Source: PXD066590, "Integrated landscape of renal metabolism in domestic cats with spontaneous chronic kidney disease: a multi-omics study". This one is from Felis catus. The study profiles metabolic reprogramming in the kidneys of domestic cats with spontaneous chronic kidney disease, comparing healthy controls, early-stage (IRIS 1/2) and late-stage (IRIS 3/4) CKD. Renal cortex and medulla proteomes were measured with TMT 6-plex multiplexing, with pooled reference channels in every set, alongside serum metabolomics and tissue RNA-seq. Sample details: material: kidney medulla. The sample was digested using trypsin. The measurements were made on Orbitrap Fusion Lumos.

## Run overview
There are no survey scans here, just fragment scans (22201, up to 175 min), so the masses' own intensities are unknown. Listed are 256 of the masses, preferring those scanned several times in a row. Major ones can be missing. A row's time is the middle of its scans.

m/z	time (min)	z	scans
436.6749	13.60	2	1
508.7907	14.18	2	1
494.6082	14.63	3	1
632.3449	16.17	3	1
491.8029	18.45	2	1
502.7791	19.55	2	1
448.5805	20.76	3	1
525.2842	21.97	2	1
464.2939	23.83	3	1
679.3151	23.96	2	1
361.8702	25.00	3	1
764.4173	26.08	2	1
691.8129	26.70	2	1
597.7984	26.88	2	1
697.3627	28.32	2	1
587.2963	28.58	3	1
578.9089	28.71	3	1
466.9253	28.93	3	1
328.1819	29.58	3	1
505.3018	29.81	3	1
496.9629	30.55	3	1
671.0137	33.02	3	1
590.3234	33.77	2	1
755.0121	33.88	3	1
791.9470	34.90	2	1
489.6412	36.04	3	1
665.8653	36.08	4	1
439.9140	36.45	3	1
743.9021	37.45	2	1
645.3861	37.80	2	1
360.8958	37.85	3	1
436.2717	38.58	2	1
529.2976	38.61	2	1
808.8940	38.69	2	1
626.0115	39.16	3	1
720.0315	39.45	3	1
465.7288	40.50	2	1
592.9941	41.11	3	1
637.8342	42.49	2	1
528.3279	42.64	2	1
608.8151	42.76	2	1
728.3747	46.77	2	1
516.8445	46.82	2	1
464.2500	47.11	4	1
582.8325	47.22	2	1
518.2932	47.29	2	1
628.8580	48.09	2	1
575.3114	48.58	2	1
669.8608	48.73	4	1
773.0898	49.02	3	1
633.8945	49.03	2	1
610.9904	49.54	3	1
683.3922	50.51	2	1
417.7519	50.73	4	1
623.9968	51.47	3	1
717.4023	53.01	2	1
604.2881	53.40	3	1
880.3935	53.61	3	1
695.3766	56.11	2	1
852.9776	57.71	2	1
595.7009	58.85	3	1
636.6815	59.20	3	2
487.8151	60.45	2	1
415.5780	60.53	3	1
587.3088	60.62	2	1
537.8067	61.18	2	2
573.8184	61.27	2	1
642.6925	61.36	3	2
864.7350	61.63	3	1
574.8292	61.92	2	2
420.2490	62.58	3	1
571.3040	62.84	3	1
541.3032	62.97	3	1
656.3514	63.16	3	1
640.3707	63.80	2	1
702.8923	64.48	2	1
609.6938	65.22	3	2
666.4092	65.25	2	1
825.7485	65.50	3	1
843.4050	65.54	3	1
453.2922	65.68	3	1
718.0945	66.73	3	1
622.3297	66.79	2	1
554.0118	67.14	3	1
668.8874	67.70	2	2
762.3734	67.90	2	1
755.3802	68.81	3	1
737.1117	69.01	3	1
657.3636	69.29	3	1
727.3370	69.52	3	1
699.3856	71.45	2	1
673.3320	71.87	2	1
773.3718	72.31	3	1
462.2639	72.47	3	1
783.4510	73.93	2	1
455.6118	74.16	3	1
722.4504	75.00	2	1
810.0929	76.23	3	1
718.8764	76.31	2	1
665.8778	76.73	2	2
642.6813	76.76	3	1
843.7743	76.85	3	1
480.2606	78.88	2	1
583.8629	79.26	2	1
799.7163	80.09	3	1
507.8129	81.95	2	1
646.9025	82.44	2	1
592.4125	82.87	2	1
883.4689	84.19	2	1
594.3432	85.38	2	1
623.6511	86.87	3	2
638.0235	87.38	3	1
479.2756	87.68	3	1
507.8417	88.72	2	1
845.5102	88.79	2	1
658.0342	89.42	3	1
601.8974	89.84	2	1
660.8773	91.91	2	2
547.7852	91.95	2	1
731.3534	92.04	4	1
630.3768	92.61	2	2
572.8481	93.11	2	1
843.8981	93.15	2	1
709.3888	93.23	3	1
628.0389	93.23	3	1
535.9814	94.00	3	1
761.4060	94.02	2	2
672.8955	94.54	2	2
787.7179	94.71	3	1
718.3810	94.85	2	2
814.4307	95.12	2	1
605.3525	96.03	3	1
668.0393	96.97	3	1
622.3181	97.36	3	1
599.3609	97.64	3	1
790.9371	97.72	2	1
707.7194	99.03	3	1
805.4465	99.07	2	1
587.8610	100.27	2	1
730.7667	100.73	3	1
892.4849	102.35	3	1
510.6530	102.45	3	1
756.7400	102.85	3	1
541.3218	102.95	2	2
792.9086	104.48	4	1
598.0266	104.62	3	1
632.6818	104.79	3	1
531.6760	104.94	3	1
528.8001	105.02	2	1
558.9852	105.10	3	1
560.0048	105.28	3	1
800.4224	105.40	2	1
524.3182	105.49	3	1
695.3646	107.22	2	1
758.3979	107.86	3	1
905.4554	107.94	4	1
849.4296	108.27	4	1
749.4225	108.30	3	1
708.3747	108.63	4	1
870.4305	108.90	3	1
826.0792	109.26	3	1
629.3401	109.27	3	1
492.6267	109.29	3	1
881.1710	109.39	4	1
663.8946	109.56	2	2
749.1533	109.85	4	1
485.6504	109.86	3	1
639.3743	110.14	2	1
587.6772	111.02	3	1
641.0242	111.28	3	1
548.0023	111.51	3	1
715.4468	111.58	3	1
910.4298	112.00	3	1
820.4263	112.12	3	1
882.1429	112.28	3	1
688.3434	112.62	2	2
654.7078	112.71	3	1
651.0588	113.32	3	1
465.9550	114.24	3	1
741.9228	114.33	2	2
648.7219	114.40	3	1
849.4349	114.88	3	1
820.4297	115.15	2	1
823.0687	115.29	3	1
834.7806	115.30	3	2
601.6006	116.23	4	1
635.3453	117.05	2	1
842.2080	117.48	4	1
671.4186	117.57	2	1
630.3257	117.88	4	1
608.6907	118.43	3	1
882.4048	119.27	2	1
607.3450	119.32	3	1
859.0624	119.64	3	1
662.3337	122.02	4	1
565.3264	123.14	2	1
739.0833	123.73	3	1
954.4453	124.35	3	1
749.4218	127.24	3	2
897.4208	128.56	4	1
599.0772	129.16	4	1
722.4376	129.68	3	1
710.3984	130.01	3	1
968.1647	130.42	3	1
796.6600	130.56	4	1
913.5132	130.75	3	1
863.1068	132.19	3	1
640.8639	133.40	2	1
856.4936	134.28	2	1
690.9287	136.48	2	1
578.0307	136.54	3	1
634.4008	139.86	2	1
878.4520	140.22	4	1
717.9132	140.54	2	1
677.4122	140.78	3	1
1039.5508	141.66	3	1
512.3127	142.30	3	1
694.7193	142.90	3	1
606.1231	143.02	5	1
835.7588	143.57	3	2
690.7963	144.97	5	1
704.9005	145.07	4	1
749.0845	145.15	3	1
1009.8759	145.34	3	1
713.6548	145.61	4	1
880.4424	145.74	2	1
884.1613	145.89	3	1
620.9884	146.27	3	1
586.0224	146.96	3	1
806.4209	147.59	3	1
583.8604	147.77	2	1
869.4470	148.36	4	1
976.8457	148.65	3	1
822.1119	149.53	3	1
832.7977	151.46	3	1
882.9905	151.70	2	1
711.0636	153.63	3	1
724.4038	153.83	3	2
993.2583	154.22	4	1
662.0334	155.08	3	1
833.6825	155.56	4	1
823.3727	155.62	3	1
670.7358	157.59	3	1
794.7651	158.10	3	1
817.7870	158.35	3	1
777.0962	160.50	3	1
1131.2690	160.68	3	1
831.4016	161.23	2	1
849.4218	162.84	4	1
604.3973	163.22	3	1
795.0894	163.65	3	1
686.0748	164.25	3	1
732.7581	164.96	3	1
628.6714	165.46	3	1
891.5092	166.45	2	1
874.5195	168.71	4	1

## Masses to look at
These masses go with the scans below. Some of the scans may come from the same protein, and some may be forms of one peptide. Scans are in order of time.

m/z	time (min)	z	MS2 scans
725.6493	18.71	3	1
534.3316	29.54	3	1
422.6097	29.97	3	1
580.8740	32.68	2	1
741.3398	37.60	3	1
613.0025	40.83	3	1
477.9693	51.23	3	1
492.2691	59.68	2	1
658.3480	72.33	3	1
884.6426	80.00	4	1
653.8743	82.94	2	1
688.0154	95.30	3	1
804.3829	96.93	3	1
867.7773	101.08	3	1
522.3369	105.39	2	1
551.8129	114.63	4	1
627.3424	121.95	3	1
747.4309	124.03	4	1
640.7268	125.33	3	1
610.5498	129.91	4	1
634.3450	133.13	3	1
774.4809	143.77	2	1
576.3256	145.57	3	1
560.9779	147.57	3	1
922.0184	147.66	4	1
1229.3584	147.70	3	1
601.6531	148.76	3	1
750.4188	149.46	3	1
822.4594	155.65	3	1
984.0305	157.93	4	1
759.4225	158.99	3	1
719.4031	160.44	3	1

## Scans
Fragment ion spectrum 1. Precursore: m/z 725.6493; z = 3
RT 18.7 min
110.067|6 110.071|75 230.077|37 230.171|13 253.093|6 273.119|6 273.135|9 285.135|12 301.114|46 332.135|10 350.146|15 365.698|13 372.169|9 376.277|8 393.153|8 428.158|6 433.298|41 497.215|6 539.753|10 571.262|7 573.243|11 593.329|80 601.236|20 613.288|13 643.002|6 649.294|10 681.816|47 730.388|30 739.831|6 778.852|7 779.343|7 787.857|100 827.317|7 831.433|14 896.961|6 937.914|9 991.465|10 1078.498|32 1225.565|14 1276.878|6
Peak labels: y1 +K(tmt) 376.277, y2 +G 433.298, y3 +C(cam) 593.329, y4 +H 730.388, y4(2+) 365.698, y5 +T 831.433, y6 +C(cam) 991.465, y7 +S 1078.498, y7(2+) 539.753, y8 +F 1225.565, y8(2+) 613.288, y9(2+) +H 681.816, y11(2+) +PD 787.857, y13(2+) +YH 937.914, y14(3+) +A 649.294, b2 +ND 230.077, b3 +A 301.114, b5 +YH 601.236, y11-H2O(2+) 778.852, y11-NH3(2+) 779.343, a3 273.119, a5 573.243, DH internal 253.093, HF internal 285.135, HPD internal 350.146, AYH internal 372.169, PDHF internal 497.215, immonium H 110.071, intact tag 230.171
Proposed sequence: NDAYHPDHFSC(cam)THC(cam)GK(tmt), confident
Source protein: LIM zinc finger domain containing 2 (LIMS2, A0ABI7YP24)

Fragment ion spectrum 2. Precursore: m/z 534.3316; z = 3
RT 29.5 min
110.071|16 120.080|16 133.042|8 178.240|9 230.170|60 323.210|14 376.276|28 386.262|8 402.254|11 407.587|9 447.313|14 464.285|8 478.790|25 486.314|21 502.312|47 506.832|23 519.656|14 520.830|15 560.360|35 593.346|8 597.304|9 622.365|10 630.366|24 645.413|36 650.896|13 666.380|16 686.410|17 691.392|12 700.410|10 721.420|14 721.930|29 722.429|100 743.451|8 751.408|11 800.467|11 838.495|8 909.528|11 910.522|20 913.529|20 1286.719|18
Peak labels: y1 +K(tmt) 376.276, y2 +A 447.313, y4 +PT 645.413, y4(2+) 323.210, y7(2+) +LGR 486.314, y10(2+) +VTE 650.896, b4 630.366, b5 +L 743.451, b6 +G 800.467, b7(2+) +R 478.790, intact tag 230.170
Proposed sequence: (tmt)-AVTELGRPTAK(tmt), confident
Source protein: a variant or close relative of MHC class II antigen beta chain (Feca-DRB, C6ZK77)

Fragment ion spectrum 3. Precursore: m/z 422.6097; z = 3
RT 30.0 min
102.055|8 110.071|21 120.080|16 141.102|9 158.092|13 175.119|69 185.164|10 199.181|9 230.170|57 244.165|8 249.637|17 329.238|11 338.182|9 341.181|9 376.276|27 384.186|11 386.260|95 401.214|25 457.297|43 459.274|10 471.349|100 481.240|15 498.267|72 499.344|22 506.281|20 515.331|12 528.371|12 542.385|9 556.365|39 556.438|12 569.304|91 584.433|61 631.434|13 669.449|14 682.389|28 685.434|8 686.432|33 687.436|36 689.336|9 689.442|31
Peak labels: y1 +R 175.119, y3 +PE 401.214, y4 +P 498.267, y4(2+) 249.637, y5 +A 569.304, y6 +I 682.389, b2 +IK(tmt) 471.349, b3 +I 584.433, y1-NH3 158.092, y3-NH3 384.186, y4-NH3 481.240, a3 556.438, immonium E 102.055, intact tag 230.170
Proposed sequence: IK(tmt)IIAPPER, confident
Source protein: Actin, cytoplasmic 1 (ACTB, A0ABI7WIJ4)

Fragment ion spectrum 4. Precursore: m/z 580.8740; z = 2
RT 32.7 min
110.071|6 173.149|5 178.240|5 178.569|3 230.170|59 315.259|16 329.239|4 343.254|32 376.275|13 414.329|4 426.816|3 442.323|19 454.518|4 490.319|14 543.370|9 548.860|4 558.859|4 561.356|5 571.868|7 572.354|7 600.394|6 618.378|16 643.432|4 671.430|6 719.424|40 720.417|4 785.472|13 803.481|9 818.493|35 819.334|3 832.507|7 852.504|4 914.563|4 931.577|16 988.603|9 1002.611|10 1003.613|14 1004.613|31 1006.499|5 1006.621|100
Peak labels: no ion series assigned
Proposed sequence: none found

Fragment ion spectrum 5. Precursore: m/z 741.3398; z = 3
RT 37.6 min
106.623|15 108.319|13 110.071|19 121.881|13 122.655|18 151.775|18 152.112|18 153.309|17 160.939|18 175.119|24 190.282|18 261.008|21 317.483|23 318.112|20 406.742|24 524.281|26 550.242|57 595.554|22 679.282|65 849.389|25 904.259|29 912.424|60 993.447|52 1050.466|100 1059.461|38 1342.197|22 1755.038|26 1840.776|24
Peak labels: y1 +R 175.119, y4 +SQC(cam) 550.242, y5 +E 679.282, y7 +GI 849.389, y9 +GS 993.447, y10 +G 1050.466, b5 524.281, b9 912.424, b10 +M(ox) 1059.461, AMD internal 318.112, immonium H 110.071
Proposed sequence: TAIHTAAMDM(ox)LGGSGIESQC(cam)R, leaning or TAIHTAAM(ox)DMLGGSGIESQC(cam)R, doubtful
Source protein: Hydroxysteroid dehydrogenase-like protein 2 (HSDL2, A0ABI7WY11)

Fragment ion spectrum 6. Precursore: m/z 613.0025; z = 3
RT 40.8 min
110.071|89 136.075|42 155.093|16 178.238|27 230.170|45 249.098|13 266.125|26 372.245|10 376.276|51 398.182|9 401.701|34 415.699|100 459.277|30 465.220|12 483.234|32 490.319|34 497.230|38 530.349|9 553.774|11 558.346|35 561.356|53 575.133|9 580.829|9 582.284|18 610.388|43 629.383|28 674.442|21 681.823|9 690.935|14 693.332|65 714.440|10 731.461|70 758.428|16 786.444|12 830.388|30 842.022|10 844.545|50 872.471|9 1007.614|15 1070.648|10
Peak labels: y1 +K(tmt) 376.276, y2 +N 490.319, y3 +A 561.356, y4 +L 674.442, y5 +G 731.461, y6 +L 844.545, y7 +Y 1007.614, y12(2+) 786.444, b2 +HQ 266.125, b4 +AQ 465.220, b6 +ID 693.332, b7 +H 830.388, b7(2+) 415.699, b8(2+) +Y 497.230, b9(2+) +L 553.774, b10(2+) +G 582.284, y5-NH3 714.440, b2-NH3 249.098, immonium H 110.071, immonium Y 136.075, intact tag 230.170
Proposed sequence: HQAQIDHYLGLANK(tmt), confident
Source protein: Reticulon (RTN4, A0ABI7VQU4)

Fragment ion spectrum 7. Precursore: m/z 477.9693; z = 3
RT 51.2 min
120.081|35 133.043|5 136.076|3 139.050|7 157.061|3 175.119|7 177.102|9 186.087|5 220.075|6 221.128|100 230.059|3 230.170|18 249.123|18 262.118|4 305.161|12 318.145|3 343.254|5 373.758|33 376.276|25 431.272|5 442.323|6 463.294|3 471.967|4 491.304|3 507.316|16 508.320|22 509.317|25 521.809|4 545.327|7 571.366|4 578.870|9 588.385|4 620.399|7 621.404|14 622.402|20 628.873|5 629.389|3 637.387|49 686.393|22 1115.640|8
Peak labels: y1 +R 175.119, y4(2+) +LK(tmt)T 373.758, y5(2+) +D 431.272, y7(2+) +VE 545.327, b1 +(tmt)-L 343.254, b2 +V 442.323, b3 +E 571.366, b4 +D 686.393, b6(2+) +LK(tmt) 578.870, b7(2+) +T 629.389, p-H2O(3+) 471.967, intact tag 230.170
Proposed sequence: (tmt)-LVEDLK(tmt)TR, confident
Source protein: Glutamate dehydrogenase 1, mitochondrial (GLUD1, A0ABI7WMV6)

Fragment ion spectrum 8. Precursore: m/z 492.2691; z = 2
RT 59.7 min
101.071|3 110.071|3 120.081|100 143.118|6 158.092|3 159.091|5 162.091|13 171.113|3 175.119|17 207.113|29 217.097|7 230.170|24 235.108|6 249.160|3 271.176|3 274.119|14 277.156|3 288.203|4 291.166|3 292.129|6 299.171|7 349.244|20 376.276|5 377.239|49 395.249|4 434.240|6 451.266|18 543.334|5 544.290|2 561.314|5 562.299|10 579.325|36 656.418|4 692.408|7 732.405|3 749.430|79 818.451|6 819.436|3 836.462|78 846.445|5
Peak labels: y1 +R 175.119, y2 +L 288.203, y3 +Y 451.266, y4 +Q 579.325, y5 +L 692.408, y6 +G 749.430, y7 +S 836.462, b2 +FS 235.108, b3 +G 292.129, y1-NH3 158.092, y2-NH3 271.176, y3-NH3 434.240, y4-H2O 561.314, y4-NH3 562.299, y6-NH3 732.405, y7-H2O 818.451, y7-NH3 819.436, b2-H2O 217.097, b3-H2O 274.119, a2 207.113, GL-CO internal 143.118, GL internal 171.113, YL-CO internal 249.160, YL internal 277.156, GLQ internal 299.171, immonium Q 101.071, immonium F 120.081
Proposed sequence: FSGLQYLR, confident
Source protein: Lumican (LUM, A0ABI7X631)

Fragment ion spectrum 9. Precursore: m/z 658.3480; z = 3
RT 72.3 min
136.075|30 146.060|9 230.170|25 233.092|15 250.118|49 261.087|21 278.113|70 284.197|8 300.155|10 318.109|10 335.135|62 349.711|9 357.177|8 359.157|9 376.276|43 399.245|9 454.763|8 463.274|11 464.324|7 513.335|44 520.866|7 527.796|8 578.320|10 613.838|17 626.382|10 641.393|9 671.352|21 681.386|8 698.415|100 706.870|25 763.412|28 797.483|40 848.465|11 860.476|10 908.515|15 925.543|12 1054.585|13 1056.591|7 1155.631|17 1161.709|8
Peak labels: y1 +K(tmt) 376.276, y2 +H 513.335, y3 +Q 641.393, y4 +G 698.415, y4(2+) 349.711, y5 +V 797.483, y5(2+) 399.245, y6 +Q 925.543, y6(2+) 463.274, y7 +E 1054.585, y7(2+) 527.796, y8 +T 1155.631, y8(2+) 578.320, y9(2+) +A 613.838, y10(2+) +D 671.352, y11(2+) +A 706.870, y12(2+) +L 763.412, y14(2+) +GI 848.465, b2 +NY 278.113, b3 +G 335.135, y4-NH3 681.386, y6-NH3 908.515, y6-NH3(2+) 454.763, b2-NH3 261.087, b3-NH3 318.109, a2 250.118, GIL internal 284.197, LAD internal 300.155, EQV internal 357.177, TEQ internal 359.157, immonium Y 136.075, intact tag 230.170
Proposed sequence: NYGILADATEQVGQHK(tmt), confident
Source protein: Apoptosis inhibitor 5 (API5, A0ABI7ZNT8)

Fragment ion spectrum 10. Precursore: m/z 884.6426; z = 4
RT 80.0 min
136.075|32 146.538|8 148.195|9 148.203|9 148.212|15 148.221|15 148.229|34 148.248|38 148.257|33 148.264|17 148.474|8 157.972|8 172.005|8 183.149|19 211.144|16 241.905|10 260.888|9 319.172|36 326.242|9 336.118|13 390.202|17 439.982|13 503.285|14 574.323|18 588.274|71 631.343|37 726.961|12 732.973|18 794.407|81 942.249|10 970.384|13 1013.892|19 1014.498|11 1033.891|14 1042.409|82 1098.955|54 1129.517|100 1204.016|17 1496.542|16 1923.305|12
Peak labels: y3 +SGR 319.172, y6 +GPD 588.274, y17(2+) 970.384, y18(2+) +S 1013.892, y19(2+) +G 1042.409, y20(2+) +I 1098.955, y20(3+) 732.973, y22(2+) +PI 1204.016, b1 +(tmt)-C(cam) 390.202, b2 +L 503.285, b3 +A 574.323, b4 +G 631.343, b5 +Y 794.407, b7 +YG 1014.498, b8 +D 1129.517, y19-NH3(2+) 1033.891, PI-CO internal 183.149, PI internal 211.144, YGD internal 336.118, immonium Y 136.075
Proposed sequence: (tmt)-C(cam)LAGYYGDPIIGSGDHC(cam)RPC(cam)PC(cam)PDGPDSGR, fairly confident
Source protein: Laminin subunit beta 1 (LAMB1, A0ABI7X5Y1)

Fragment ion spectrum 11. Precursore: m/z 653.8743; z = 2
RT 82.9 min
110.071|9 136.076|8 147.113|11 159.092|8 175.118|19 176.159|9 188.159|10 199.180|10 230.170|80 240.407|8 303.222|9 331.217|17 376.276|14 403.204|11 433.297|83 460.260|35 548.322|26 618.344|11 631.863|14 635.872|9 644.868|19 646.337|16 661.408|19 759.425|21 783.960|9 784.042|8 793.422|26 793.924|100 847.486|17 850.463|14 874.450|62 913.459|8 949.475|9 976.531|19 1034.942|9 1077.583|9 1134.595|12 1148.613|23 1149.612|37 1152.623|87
Peak labels: y1 +K(tmt) 376.276, y2 +G 433.297, y3 +D 548.322, y4 +L 661.408, y5 +W 847.486, y6 +E 976.531, b1 +(tmt)-T 331.217, b2 +E 460.260, b3 +W 646.337, b4 +L 759.425, b5 +D 874.450, b6-H2O 913.459, a1 303.222, a3 618.344, p-H2O(2+) 644.868, immonium W 159.092, intact tag 230.170
Proposed sequence: (tmt)-TEWLDGK(tmt), confident
Source protein: Peptidyl-prolyl cis-trans isomerase A (PPIA, Q8HXS3)

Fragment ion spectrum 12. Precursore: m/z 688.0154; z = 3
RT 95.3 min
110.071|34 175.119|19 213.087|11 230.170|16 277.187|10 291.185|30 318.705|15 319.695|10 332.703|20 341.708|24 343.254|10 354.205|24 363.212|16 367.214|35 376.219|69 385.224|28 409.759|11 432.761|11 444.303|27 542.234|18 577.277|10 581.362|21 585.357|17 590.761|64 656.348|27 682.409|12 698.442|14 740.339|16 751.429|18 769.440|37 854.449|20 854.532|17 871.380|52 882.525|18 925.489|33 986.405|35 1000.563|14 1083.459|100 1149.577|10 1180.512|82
Peak labels: y1 +R 175.119, y4 +EC(cam)L 577.277, y5 +Y 740.339, y6 +M 871.380, y7 +D 986.405, y8 +P 1083.459, y8(2+) 542.234, y9 +P 1180.512, y9(2+) 590.761, b1 +(tmt)-L 343.254, b2 +T 444.303, b3 +H 581.362, b3(2+) 291.185, b4 +T 682.409, b4(2+) 341.708, b5 +S 769.440, b5(2+) 385.224, b6 +L 882.525, b4-H2O(2+) 332.703, b5-H2O 751.429, b5-H2O(2+) 376.219, b6-H2O(2+) 432.761, a6 854.532, PD internal 213.087, immonium H 110.071, intact tag 230.170
Proposed sequence: (tmt)-LTHTSLPPDMYEC(cam)LR, confident
Source protein: Lumican (LUM, A0ABI7X631)

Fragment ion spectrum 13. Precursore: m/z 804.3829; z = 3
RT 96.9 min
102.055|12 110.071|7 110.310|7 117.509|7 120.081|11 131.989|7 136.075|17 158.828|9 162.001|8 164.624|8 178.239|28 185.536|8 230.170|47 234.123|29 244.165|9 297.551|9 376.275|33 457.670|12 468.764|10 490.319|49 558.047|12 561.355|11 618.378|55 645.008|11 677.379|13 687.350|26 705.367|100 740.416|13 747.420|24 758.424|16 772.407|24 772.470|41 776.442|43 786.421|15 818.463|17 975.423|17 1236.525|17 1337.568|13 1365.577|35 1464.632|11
Peak labels: y1 +K(tmt) 376.275, y2 +N 490.319, y3 +A 561.355, y4 +G 618.378, y5 +E 747.420, y6 +A 818.463, b9 1236.525, b10 +E 1365.577, b11 +V 1464.632, a2 234.123, immonium E 102.055, immonium F 120.081, immonium Y 136.075, intact tag 230.170
Proposed sequence: NFFTRYDYEEVEAEGANK(tmt), confident
Source protein: Phosphoglucomutase-1 (PGM1, A0ABI7YCI6)

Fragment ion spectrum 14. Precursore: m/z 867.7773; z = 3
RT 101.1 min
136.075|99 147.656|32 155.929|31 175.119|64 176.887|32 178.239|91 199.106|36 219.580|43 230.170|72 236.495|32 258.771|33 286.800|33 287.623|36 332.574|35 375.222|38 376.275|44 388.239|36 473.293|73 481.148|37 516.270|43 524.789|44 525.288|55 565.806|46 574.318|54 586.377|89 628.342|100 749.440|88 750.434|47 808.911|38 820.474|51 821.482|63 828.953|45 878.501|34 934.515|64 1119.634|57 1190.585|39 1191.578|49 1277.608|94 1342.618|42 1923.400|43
Peak labels: y1 +R 175.119, y6 628.342, b2 +K(tmt)D 473.293, b3 +L 586.377, b4 +Y 749.440, b4(2+) 375.222, b5 +A 820.474, b6 +N 934.515, b7(2+) +N 524.789, b8(2+) +V 574.318, y12-CH4SO 1190.585, y13-CH4SO 1277.608, b7-NH3(2+) 516.270, b8-NH3(2+) 565.806, immonium Y 136.075, intact tag 230.170, b7(2+) 13C 525.288, y12-CH4SO 13C 1191.578
Proposed sequence: K(tmt)DLYANNVLSGGTTM(ox)YPGIADR, leaning or (tmt)-KDLYANNVLSGGTTM(ox)YPGIADR, doubtful
Source protein: a variant or close relative of Actin, cytoplasmic 1 (ACTB, A0ABI7WIJ4)

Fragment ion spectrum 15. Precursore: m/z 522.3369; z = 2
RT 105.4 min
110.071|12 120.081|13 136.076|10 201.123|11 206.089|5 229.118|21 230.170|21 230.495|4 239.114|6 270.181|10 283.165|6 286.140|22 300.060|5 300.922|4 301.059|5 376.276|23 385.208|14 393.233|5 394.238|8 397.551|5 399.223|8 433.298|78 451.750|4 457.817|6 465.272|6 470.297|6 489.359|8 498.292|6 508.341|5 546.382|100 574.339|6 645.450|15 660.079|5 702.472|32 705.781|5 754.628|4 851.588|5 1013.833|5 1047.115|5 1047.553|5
Peak labels: y1 +K(tmt) 376.276, y2 +G 433.298, y3 +L 546.382, y4 +V 645.450, y5 +G 702.472, b2 +ID 229.118, b4 +LG 399.223, b5 +V 498.292, a2 201.123, a5 470.297, LGV internal 270.181, DLG internal 286.140, DLGV internal 385.208, intact tag 230.170
Proposed sequence: IDLGVLGK(tmt), confident
Source protein: Phosphoglucomutase-1 (PGM1, A0ABI7YCI6)

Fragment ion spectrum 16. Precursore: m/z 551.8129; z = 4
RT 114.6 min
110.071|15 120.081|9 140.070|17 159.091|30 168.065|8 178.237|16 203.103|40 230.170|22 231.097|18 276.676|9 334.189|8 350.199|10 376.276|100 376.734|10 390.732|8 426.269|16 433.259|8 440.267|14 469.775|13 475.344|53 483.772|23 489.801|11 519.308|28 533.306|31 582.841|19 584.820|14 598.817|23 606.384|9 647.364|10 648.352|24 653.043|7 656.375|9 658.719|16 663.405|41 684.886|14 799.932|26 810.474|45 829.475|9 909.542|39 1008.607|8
Peak labels: y1 +K(tmt) 376.276, y2 +V 475.344, y3 +M 606.384, y4 +G 663.405, y5 +F 810.474, y6 +V 909.542, y7 +V 1008.607, y13(3+) 658.719, b2 +TE 231.097, b8(2+) 598.817, b9(2+) +V 648.352, b12(2+) +VFG 799.932, y11-NH3(2+) 829.475, a2 203.103, immonium H 110.071, immonium F 120.081, immonium W 159.091, intact tag 230.170
Proposed sequence: TEWLDGK(tmt)HVVFGMVK(tmt), confident
Source protein: Peptidyl-prolyl cis-trans isomerase A (PPIA, Q8HXS3)

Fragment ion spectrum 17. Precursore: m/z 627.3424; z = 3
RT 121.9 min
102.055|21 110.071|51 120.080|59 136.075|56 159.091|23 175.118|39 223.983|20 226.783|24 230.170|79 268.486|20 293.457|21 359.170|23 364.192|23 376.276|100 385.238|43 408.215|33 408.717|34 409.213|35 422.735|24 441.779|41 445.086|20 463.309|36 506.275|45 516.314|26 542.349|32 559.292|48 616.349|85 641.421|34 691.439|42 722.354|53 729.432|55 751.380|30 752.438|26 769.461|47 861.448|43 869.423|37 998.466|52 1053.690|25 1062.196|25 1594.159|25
Peak labels: y1 +R 175.118, y6 769.461, y6(2+) 385.238, y7(2+) +L 441.779, b3 +(tmt)-EAE 559.292, b4 +Y 722.354, b5 +F 869.423, b6 +E 998.466, y6-NH3 752.438, immonium E 102.055, immonium F 120.080, immonium Y 136.075, intact tag 230.170
Proposed sequence: (tmt)-EAEYFELPELVRR, confident
Source protein: BTB domain-containing protein (KCTD12, A0ABI7WJX0)

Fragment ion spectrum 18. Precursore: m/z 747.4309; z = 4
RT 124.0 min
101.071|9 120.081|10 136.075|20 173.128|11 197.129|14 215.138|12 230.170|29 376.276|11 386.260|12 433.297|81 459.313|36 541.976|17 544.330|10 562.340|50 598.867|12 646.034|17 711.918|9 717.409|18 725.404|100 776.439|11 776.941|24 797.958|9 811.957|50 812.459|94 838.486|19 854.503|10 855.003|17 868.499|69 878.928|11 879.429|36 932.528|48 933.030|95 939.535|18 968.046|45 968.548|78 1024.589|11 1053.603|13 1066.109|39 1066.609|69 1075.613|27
Peak labels: y1 +K(tmt) 376.276, y2 +G 433.297, y3 +E 562.340, y4 +Y 725.404, y5 +I 838.486, y6 +T 939.535, b2 +TK(tmt) 459.313, b9(2+) 598.867, b11(2+) +PE 711.918, b12(2+) +E 776.439, b13(2+) +A 811.957, b14(2+) +L 868.499, b15(2+) +Q 932.528, b16(2+) +A 968.046, b17(2+) +L 1024.589, y3-H2O 544.330, b18-H2O(2+) 1066.109, b18-NH3(2+) 1066.609, PV internal 197.129, LT internal 215.138, immonium Q 101.071, immonium Y 136.075, intact tag 230.170, b13(2+) 13C 812.459, b15(2+) 13C 933.030, b16(2+) 13C 968.548
Proposed sequence: TK(tmt)PVTGNLRPEEALQALTIYEGK(tmt), confident
Source protein: AAA+ ATPase domain-containing protein (DYNC1H1, A0ABI7XU61)

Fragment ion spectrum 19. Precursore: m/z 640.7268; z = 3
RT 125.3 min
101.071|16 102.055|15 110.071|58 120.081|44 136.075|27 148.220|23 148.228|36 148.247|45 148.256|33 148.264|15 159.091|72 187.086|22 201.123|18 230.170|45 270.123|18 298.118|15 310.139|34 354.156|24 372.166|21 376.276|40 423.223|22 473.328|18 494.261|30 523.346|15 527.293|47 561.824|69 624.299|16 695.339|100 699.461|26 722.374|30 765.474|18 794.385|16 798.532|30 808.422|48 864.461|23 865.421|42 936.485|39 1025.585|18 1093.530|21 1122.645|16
Peak labels: y1 +K(tmt) 376.276, y2 +F 523.346, y4 +EL 765.474, y6 +PY 1025.585, y7 +P 1122.645, y7(2+) 561.824, b4 699.461, b5 +V 798.532, immonium E 102.055, immonium F 120.081, immonium Y 136.075, intact tag 230.170
Proposed sequence: K(tmt)EVLVPPYELFK(tmt), tentative or (tmt)-KEVLVPPYELFK(tmt), doubtful
Source protein: NAD(P)(+)--arginine ADP-ribosyltransferase (ART4, A0ABI7ZUT4), if the peptide is right

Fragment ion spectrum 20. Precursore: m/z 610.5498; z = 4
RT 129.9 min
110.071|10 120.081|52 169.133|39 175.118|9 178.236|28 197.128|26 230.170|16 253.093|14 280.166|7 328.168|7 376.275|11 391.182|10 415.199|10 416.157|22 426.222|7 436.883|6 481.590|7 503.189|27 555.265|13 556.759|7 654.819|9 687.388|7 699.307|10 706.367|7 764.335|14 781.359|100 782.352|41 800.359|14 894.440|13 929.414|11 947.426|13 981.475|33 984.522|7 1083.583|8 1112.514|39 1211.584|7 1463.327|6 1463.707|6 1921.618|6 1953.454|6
Peak labels: y1 +R 175.118, y3 +HN 426.222, y4 +E 555.265, y6 +PE 781.359, y6(2+) 391.182, y7 +L 894.440, y8 +S 981.475, y9 +M 1112.514, y9(2+) 556.759, y10 +V 1211.584, y11(2+) +P 654.819, y11(3+) 436.883, b2 +DH 253.093, b3 +Y 416.157, b4 +S 503.189, b6 +PV 699.307, b7 +T 800.359, b8 +F 947.426, y6-NH3 764.335, b7-H2O 782.352, b8-H2O 929.414, PV-CO internal 169.133, PV internal 197.128, PVM internal 328.168, PVMS internal 415.199, immonium H 110.071, immonium F 120.081
Proposed sequence: DHYSPVTFLAPVMSLPEEHNR, confident
Source protein: Lipopolysaccharide-binding protein (LBP, A0ABI8A2Q5)

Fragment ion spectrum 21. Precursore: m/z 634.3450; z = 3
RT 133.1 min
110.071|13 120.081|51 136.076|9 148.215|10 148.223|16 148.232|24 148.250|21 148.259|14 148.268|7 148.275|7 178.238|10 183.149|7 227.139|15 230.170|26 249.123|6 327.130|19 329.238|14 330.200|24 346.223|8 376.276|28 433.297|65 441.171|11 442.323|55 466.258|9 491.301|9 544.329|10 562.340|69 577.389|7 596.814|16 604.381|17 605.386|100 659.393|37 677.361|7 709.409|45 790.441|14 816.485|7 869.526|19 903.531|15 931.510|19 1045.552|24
Peak labels: y1 +K(tmt) 376.276, y2 +G 433.297, y3 +E 562.340, y4 +F 709.409, b1 +(tmt)-V 329.238, b2 +L 442.323, b3 +Y 605.386, b5 +PN 816.485, b6 +D 931.510, b7 +N 1045.552, y3-H2O 544.329, a3 577.389, PND internal 327.130, PNDN internal 441.171, immonium F 120.081, immonium Y 136.076, intact tag 230.170
Proposed sequence: (tmt)-VLYPNDNFFEGK(tmt), confident
Source protein: Alpha-1,4 glucan phosphorylase (PYGL, A0ABI7VWS2)

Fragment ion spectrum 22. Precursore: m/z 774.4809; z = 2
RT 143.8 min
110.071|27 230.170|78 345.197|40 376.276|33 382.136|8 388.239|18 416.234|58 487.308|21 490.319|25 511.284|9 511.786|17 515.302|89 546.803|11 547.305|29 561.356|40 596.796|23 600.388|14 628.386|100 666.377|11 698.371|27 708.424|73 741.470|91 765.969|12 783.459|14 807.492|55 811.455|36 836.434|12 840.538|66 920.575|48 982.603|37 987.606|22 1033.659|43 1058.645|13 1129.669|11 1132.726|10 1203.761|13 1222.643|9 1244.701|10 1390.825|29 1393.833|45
Peak labels: y1 +K(tmt) 376.276, y2 +N 490.319, y3 +A 561.356, y4 +F 708.424, y5 +V 807.492, y6 +L 920.575, y7 +L 1033.659, y8 +V 1132.726, y9 +A 1203.761, b1 +(tmt)-D 345.197, b2 +A 416.234, b3 +V 515.302, b4 +L 628.386, b5 +L 741.470, b6 +V 840.538, b7 +F 987.606, b8 +A 1058.645, a2 388.239, a3 487.308, a4 600.388, p-NH3(2+) 765.969, intact tag 230.170
Proposed sequence: (tmt)-DAVLLVFANK(tmt), confident
Source protein: ADP ribosylation factor 1 (ARF3, A0ABI7ZS83)
Further peaks fit a co-eluting peptide: (tmt)-TFYGLHEDFPSVVVVGLGR, 3+, precursor 774.42. Ions: b4 698.371, b5 811.455, y10 982.603, y11 1129.669, y12 1244.701

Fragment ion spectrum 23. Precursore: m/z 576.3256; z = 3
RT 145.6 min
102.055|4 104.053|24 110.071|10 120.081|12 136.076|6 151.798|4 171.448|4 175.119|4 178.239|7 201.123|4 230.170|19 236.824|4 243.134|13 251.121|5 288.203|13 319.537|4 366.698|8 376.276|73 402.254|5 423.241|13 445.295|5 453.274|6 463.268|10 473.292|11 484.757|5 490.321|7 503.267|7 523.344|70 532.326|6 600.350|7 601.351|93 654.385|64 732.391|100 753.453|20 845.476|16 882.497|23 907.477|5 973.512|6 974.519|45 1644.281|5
Peak labels: y1 +K(tmt) 376.276, y2 +F 523.344, y3 +M 654.385, y4 +V 753.453, y5 +E 882.497, b2 +(tmt)-AT 402.254, b3 +A 473.292, b4 +Q 601.351, b5 +M 732.391, b6 +L 845.476, b7 +E 974.519, a3 445.295, LE internal 243.134, immonium E 102.055, immonium M 104.053, immonium F 120.081, intact tag 230.170
Proposed sequence: (tmt)-ATAQMLEVMFK(tmt), confident
Source protein: Lipopolysaccharide-binding protein (LBP, A0ABI8A2Q5)

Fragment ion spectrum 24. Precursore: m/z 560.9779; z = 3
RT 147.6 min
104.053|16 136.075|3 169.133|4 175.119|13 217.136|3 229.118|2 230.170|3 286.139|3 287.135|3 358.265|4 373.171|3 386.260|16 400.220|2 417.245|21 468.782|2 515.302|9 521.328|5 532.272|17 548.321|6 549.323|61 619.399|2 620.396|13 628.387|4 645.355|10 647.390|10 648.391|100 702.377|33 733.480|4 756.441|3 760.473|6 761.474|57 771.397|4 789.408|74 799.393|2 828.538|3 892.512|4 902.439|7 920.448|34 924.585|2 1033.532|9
Peak labels: y1 +R 175.119, y3 +LE 417.245, y4 +D 532.272, y5 +L 645.355, y6 +G 702.377, y7 +S 789.408, y8 +M 920.448, y9 +L 1033.532, b2 +(tmt)-GV 386.260, b3 +Y 549.323, b4 +V 648.391, b5 +L 761.474, b6 +M 892.512, y2-NH3 287.135, y3-NH3 400.220, y7-H2O 771.397, y8-H2O 902.439, a2 358.265, a3 521.328, a4 620.396, a5 733.480, LD internal 229.118, GLD internal 286.139, SGLD internal 373.171, immonium M 104.053, immonium Y 136.075, intact tag 230.170
Proposed sequence: (tmt)-GVYVLMSGLDLER, confident
Source protein: Isovaleryl-CoA dehydrogenase, mitochondrial (IVD, A0ABI7Y7Z3)

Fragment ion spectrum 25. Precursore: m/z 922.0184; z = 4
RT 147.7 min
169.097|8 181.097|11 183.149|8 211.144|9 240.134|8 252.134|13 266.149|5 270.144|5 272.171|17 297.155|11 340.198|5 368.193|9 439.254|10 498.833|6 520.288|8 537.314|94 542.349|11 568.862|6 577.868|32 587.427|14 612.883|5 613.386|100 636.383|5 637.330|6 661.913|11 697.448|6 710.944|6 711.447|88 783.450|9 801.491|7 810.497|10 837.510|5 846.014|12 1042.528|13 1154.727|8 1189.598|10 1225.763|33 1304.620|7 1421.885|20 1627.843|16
Peak labels: y2 +PR 272.171, y5 +PPA 537.314, y6 +V 636.383, y7 +F 783.450, y10 +GSD 1042.528, y11 +F 1189.598, y12 +D 1304.620, y15 +PLL 1627.843, b1 +(tmt)-K(tmt) 587.427, b6(2+) 498.833, b7(2+) +S 542.349, b8 +A 1154.727, b8(2+) 577.868, b9 +A 1225.763, b9(2+) 613.386, b10(2+) +P 661.913, b11 +V 1421.885, b11(2+) 711.447, b13(2+) +PT 810.497, b14(2+) +A 846.014, y5-NH3 520.288, b8-H2O(2+) 568.862, b13-H2O(2+) 801.491, PA internal 169.097, PL-CO internal 183.149, PL internal 211.144, PAA internal 240.134, PTA-H2O internal 252.134, PPA internal 266.149, PTA internal 270.144, PAAG internal 297.155, PAAGA internal 368.193, PLLD internal 439.254
Proposed sequence: (tmt)-K(tmt)PAAGLSAAPVPTAPAAGAPLLDFGSDFVPPAPR, confident
Source protein: Reticulon (RTN4, A0ABI7VQU4)

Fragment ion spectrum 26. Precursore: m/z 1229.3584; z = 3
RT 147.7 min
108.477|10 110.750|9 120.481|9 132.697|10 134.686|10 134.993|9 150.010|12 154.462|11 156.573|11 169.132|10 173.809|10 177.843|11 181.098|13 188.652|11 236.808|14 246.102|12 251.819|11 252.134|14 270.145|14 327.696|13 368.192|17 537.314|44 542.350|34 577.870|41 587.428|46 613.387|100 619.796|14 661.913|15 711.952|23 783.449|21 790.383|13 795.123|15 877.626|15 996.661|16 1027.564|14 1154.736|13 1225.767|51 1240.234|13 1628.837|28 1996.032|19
Peak labels: y5 537.314, y7 +FV 783.449, b1 +(tmt)-K(tmt) 587.428, b6 996.661, b7(2+) +S 542.350, b8 +A 1154.736, b8(2+) 577.870, b9 +A 1225.767, b9(2+) 613.387, b10(2+) +P 661.913, PTA-H2O internal 252.134, PTA internal 270.145, PAAGA internal 368.192
Proposed sequence: (tmt)-K(tmt)PAAGLSAAPVPTAPAAGAPLLDFGSDFVPPAPR as its M+1 isotope, tentative
Source protein: Reticulon (RTN4, A0ABI7VQU4), if the peptide is right

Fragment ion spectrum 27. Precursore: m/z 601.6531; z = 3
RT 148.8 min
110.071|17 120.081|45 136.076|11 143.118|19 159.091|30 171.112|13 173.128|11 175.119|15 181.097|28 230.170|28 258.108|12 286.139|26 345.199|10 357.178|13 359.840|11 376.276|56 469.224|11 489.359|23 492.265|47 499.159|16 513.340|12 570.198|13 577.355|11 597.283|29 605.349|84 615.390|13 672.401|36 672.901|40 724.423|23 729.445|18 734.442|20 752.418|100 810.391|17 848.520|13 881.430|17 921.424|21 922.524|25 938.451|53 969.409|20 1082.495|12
Peak labels: y1 +R 175.119, y3 +YM 469.224, y4 +Q 597.283, y6 +NV 810.391, y7 +A 881.430, y8 +G 938.451, b1 +(tmt)-D 345.199, b2 +F 492.265, b3 +L 605.349, b4 +F 752.418, b6 +LG 922.524, y8-NH3 921.424, a3 577.355, a4 724.423, LG-CO internal 143.118, LG internal 171.112, immonium F 120.081, immonium Y 136.076, intact tag 230.170
Proposed sequence: (tmt)-DFLFLGANVQYMR, confident
Source protein: Lipopolysaccharide-binding protein (LBP, A0ABI8A2Q5)

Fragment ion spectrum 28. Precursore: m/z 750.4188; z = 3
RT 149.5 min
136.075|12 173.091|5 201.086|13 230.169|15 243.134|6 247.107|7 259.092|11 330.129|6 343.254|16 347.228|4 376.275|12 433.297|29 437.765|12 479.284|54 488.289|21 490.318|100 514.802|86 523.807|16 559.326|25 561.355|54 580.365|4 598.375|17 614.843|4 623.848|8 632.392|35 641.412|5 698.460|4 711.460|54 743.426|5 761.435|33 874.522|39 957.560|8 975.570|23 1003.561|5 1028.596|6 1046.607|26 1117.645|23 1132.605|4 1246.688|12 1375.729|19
Peak labels: y1 +K(tmt) 376.275, y2 +G 433.297, y3 +G 490.318, y4 +A 561.355, y5 +A 632.392, y6 +E 761.435, y7(2+) +I 437.765, y8 +E 1003.561, y9 +E 1132.605, b1 +(tmt)-L 343.254, b4 +PGT 598.375, b5 +I 711.460, b6 +Y 874.522, b7 +T 975.570, b8 +A 1046.607, b9 +A 1117.645, b10 +E 1246.688, b11 +E 1375.729, y6-H2O 743.426, b4-H2O 580.365, b7-H2O 957.560, b8-H2O 1028.596, TA internal 173.091, AE internal 201.086, EI internal 243.134, EE internal 259.092, AEE internal 330.129, immonium Y 136.075, intact tag 230.169
Proposed sequence: (tmt)-LPGTIYTAAEEIEAAGGK(tmt), confident
Source protein: Hydroxysteroid dehydrogenase-like protein 2 (HSDL2, A0ABI7WY11)

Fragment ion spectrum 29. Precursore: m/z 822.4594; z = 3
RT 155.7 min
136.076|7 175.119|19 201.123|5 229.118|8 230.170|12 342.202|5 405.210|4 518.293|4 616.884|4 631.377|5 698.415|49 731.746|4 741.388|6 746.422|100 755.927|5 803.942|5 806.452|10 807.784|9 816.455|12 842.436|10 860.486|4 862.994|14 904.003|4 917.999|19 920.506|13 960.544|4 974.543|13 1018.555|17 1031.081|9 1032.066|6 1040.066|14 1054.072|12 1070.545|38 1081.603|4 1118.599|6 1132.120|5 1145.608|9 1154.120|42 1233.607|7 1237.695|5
Peak labels: y1 +R 175.119, y3 +TE 405.210, y4 +L 518.293, y5 +I 631.377, y8(2+) +LMK(tmt) 616.884, y9(2+) +Y 698.415, y10(2+) +D 755.927, y11(2+) +T 806.452, y12(2+) +L 862.994, y13(2+) +D 920.506, y17(3+) 746.422, b2 +LD 229.118, b3 +L 342.202, b7 741.388, b10 +LTD 1070.545, b11 +Y 1233.607, b14(2+) +LMK(tmt) 917.999, b15(2+) +I 974.543, b16(2+) +L 1031.081, b17(2+) +T 1081.603, y15-NH3(2+) 1018.555, y16-NH3(2+) 1054.072, a2 201.123, p-H2O(3+) 816.455, immonium Y 136.076, intact tag 230.170
Proposed sequence: LDLAGRDLTDYLMK(tmt)ILTER, confident
Source protein: Actin, cytoplasmic 1 (ACTB, A0ABI7WIJ4)

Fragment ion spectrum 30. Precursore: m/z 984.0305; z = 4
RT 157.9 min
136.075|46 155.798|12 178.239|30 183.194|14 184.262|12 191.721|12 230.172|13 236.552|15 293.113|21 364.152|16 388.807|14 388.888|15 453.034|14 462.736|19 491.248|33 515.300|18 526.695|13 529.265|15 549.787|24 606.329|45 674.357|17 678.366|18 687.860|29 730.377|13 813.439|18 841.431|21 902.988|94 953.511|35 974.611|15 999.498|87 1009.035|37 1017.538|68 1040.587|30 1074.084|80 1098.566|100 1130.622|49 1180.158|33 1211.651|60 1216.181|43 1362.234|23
Peak labels: y8 674.357, y12 1040.587, y19(2+) 902.988, y20(2+) +T 953.511, y21(2+) +Q 1017.538, y22(2+) +L 1074.084, y23(2+) +L 1130.622, y24(2+) +V 1180.158, b3 +(tmt)-GLD 515.300, b4 +Y 678.366, b5 +Y 841.431, b7 +TG 999.498, b8 +V 1098.566, b9 +I 1211.651, y21-NH3(2+) 1009.035, a5 813.439, YE internal 293.113, YEA internal 364.152, immonium Y 136.075, intact tag 230.172
Proposed sequence: (tmt)-GLDYYTGVIYEAVLLQTPVRPGEEPLGVGSVAAGGR, fairly confident
Source protein: Histidine--tRNA ligase, cytoplasmic (HARS1, A0ABI8AAL7)

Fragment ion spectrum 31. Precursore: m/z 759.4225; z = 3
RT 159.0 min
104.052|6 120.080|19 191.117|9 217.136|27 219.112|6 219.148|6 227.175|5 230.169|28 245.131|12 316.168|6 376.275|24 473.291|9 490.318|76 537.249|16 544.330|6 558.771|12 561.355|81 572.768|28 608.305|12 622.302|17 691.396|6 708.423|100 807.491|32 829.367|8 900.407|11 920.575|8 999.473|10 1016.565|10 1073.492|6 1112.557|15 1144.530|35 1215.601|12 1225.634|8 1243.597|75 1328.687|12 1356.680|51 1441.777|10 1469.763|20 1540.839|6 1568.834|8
Against scan 22, this peptide measures about 728.30 Da heavier. Recurring here: that scan's y1, y2, y3, y4, y5 and y6. Moved by the same mass: that scan's b1 to 1073.492 (b9 here), b2 to 1144.530 (b10 here), b3 to 1243.597 (b11 here), b4 to 1356.680 (b12 here), b5 to 1469.763 (b13 here).
Peak labels: y1 +K(tmt) 376.275, y2 +N 490.318, y3 +A 561.355, y4 +F 708.423, y5 +V 807.491, y6 +L 920.575, y16(2+) 1016.565, b2 +ML 245.131, b3 +A 316.168, b9 1073.492, b9(2+) 537.249, b10 +A 1144.530, b10(2+) 572.768, b11 +V 1243.597, b11(2+) 622.302, b12 +L 1356.680, b13 +L 1469.763, b14 +V 1568.834, y2-NH3 473.291, y3-NH3 544.330, y4-NH3 691.396, a2 217.136, a11 1215.601, a12 1328.687, a13 1441.777, a14 1540.839, FA-CO internal 191.117, FA internal 219.112, LL internal 227.175, immonium M 104.052, immonium F 120.080, intact tag 230.169
Proposed sequence: MLAEDELRDAVLLVFANK(tmt), confident
Source protein: ADP ribosylation factor 1 (ARF3, A0ABI7ZS83)

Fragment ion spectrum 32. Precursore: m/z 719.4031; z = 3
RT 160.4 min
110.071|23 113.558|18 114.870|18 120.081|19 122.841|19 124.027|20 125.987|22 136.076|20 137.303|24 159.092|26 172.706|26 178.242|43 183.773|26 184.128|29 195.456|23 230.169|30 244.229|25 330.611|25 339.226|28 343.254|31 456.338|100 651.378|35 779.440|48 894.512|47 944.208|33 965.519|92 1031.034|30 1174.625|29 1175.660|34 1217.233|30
Peak labels: y5 651.378, y6 +Q 779.440, y7 +W 965.519, y9 +PL 1175.660, b1 +(tmt)-L 343.254, b2 +L 456.338, b6 894.512, immonium Y 136.076, immonium W 159.092, intact tag 230.169
Proposed sequence: (tmt)-LLPPEDSPLWQYLLSR, fairly confident
Source protein: Catechol-O-methyltransferase domain containing 1 (COMTD1, A0ABI7ZHH1)

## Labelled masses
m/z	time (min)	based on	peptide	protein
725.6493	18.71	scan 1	NDAYHPDHFSC(cam)THC(cam)GK(tmt)	LIMS2
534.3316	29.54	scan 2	(tmt)-AVTELGRPTAK(tmt)	a variant or close relative of Feca-DRB
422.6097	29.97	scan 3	IK(tmt)IIAPPER	ACTB
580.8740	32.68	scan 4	not assigned	-
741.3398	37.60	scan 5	TAIHTAAMDM(ox)LGGSGIESQC(cam)R (site uncertain)	HSDL2
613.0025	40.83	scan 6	HQAQIDHYLGLANK(tmt)	RTN4
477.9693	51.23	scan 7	(tmt)-LVEDLK(tmt)TR	GLUD1
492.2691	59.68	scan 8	FSGLQYLR	LUM
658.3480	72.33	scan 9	NYGILADATEQVGQHK(tmt)	API5
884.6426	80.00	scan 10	(tmt)-C(cam)LAGYYGDPIIGSGDHC(cam)RPC(cam)PC(cam)PDGPDSGR	LAMB1
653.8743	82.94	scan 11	(tmt)-TEWLDGK(tmt)	PPIA
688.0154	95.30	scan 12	(tmt)-LTHTSLPPDMYEC(cam)LR	LUM
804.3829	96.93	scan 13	NFFTRYDYEEVEAEGANK(tmt)	PGM1
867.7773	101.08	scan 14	K(tmt)DLYANNVLSGGTTM(ox)YPGIADR (site uncertain)	a variant or close relative of ACTB
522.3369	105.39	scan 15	IDLGVLGK(tmt)	PGM1
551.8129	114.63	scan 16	TEWLDGK(tmt)HVVFGMVK(tmt)	PPIA
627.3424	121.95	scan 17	(tmt)-EAEYFELPELVRR	KCTD12
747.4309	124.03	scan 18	TK(tmt)PVTGNLRPEEALQALTIYEGK(tmt)	DYNC1H1
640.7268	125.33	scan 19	K(tmt)EVLVPPYELFK(tmt) (only a guess)	ART4, if the peptide is right
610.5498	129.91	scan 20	DHYSPVTFLAPVMSLPEEHNR	LBP
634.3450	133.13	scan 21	(tmt)-VLYPNDNFFEGK(tmt)	PYGL
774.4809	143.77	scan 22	(tmt)-DAVLLVFANK(tmt)	ARF3
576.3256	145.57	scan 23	(tmt)-ATAQMLEVMFK(tmt)	LBP
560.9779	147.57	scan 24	(tmt)-GVYVLMSGLDLER	IVD
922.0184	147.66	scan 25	(tmt)-K(tmt)PAAGLSAAPVPTAPAAGAPLLDFGSDFVPPAPR	RTN4
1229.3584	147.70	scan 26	(tmt)-K(tmt)PAAGLSAAPVPTAPAAGAPLLDFGSDFVPPAPR as its M+1 isotope (uncertain)	RTN4, if the peptide is right
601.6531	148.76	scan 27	(tmt)-DFLFLGANVQYMR	LBP
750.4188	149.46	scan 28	(tmt)-LPGTIYTAAEEIEAAGGK(tmt)	HSDL2
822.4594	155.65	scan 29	LDLAGRDLTDYLMK(tmt)ILTER	ACTB
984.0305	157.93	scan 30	(tmt)-GLDYYTGVIYEAVLLQTPVRPGEEPLGVGSVAAGGR	HARS1
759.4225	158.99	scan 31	MLAEDELRDAVLLVFANK(tmt)	ARF3
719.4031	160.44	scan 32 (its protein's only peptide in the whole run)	(tmt)-LLPPEDSPLWQYLLSR	COMTD1 (rests on one peptide)

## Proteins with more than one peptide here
- Scans 3, 14 and 29: 3 peptides of Actin, cytoplasmic 1 (ACTB, A0ABI7WIJ4) or of its close relatives.
- Scans 5 and 28: 2 peptides of Hydroxysteroid dehydrogenase-like protein 2 (HSDL2, A0ABI7WY11). These scans cover residues 50-67 and 199-219 of its 418 residues.
- Scans 6 and 25: 2 peptides of Reticulon (RTN4, A0ABI7VQU4). These scans cover residues 59-92 and 340-353 of its 374 residues. Scan 26 may belong here too.
- Scans 8 and 12: 2 peptides of Lumican (LUM, A0ABI7X631). These scans cover residues 229-236 and 379-393 of its 401 residues.
- Scans 11 and 16: 2 peptides of Peptidyl-prolyl cis-trans isomerase A (PPIA, Q8HXS3). These scans cover residues 119-133 of its 164 residues.
- Scans 13 and 15: 2 peptides of Phosphoglucomutase-1 (PGM1, A0ABI7YCI6). These scans cover residues 165-172 and 423-440 of its 562 residues.
- Scans 20, 23 and 27: 3 peptides of Lipopolysaccharide-binding protein (LBP, A0ABI8A2Q5). These scans cover residues 238-248, 271-291 and 484-496 of its 497 residues.
- Scans 22 and 31: 2 peptides of ADP ribosylation factor 1 (ARF3, A0ABI7ZS83). These scans cover residues 158-175 of its 229 residues.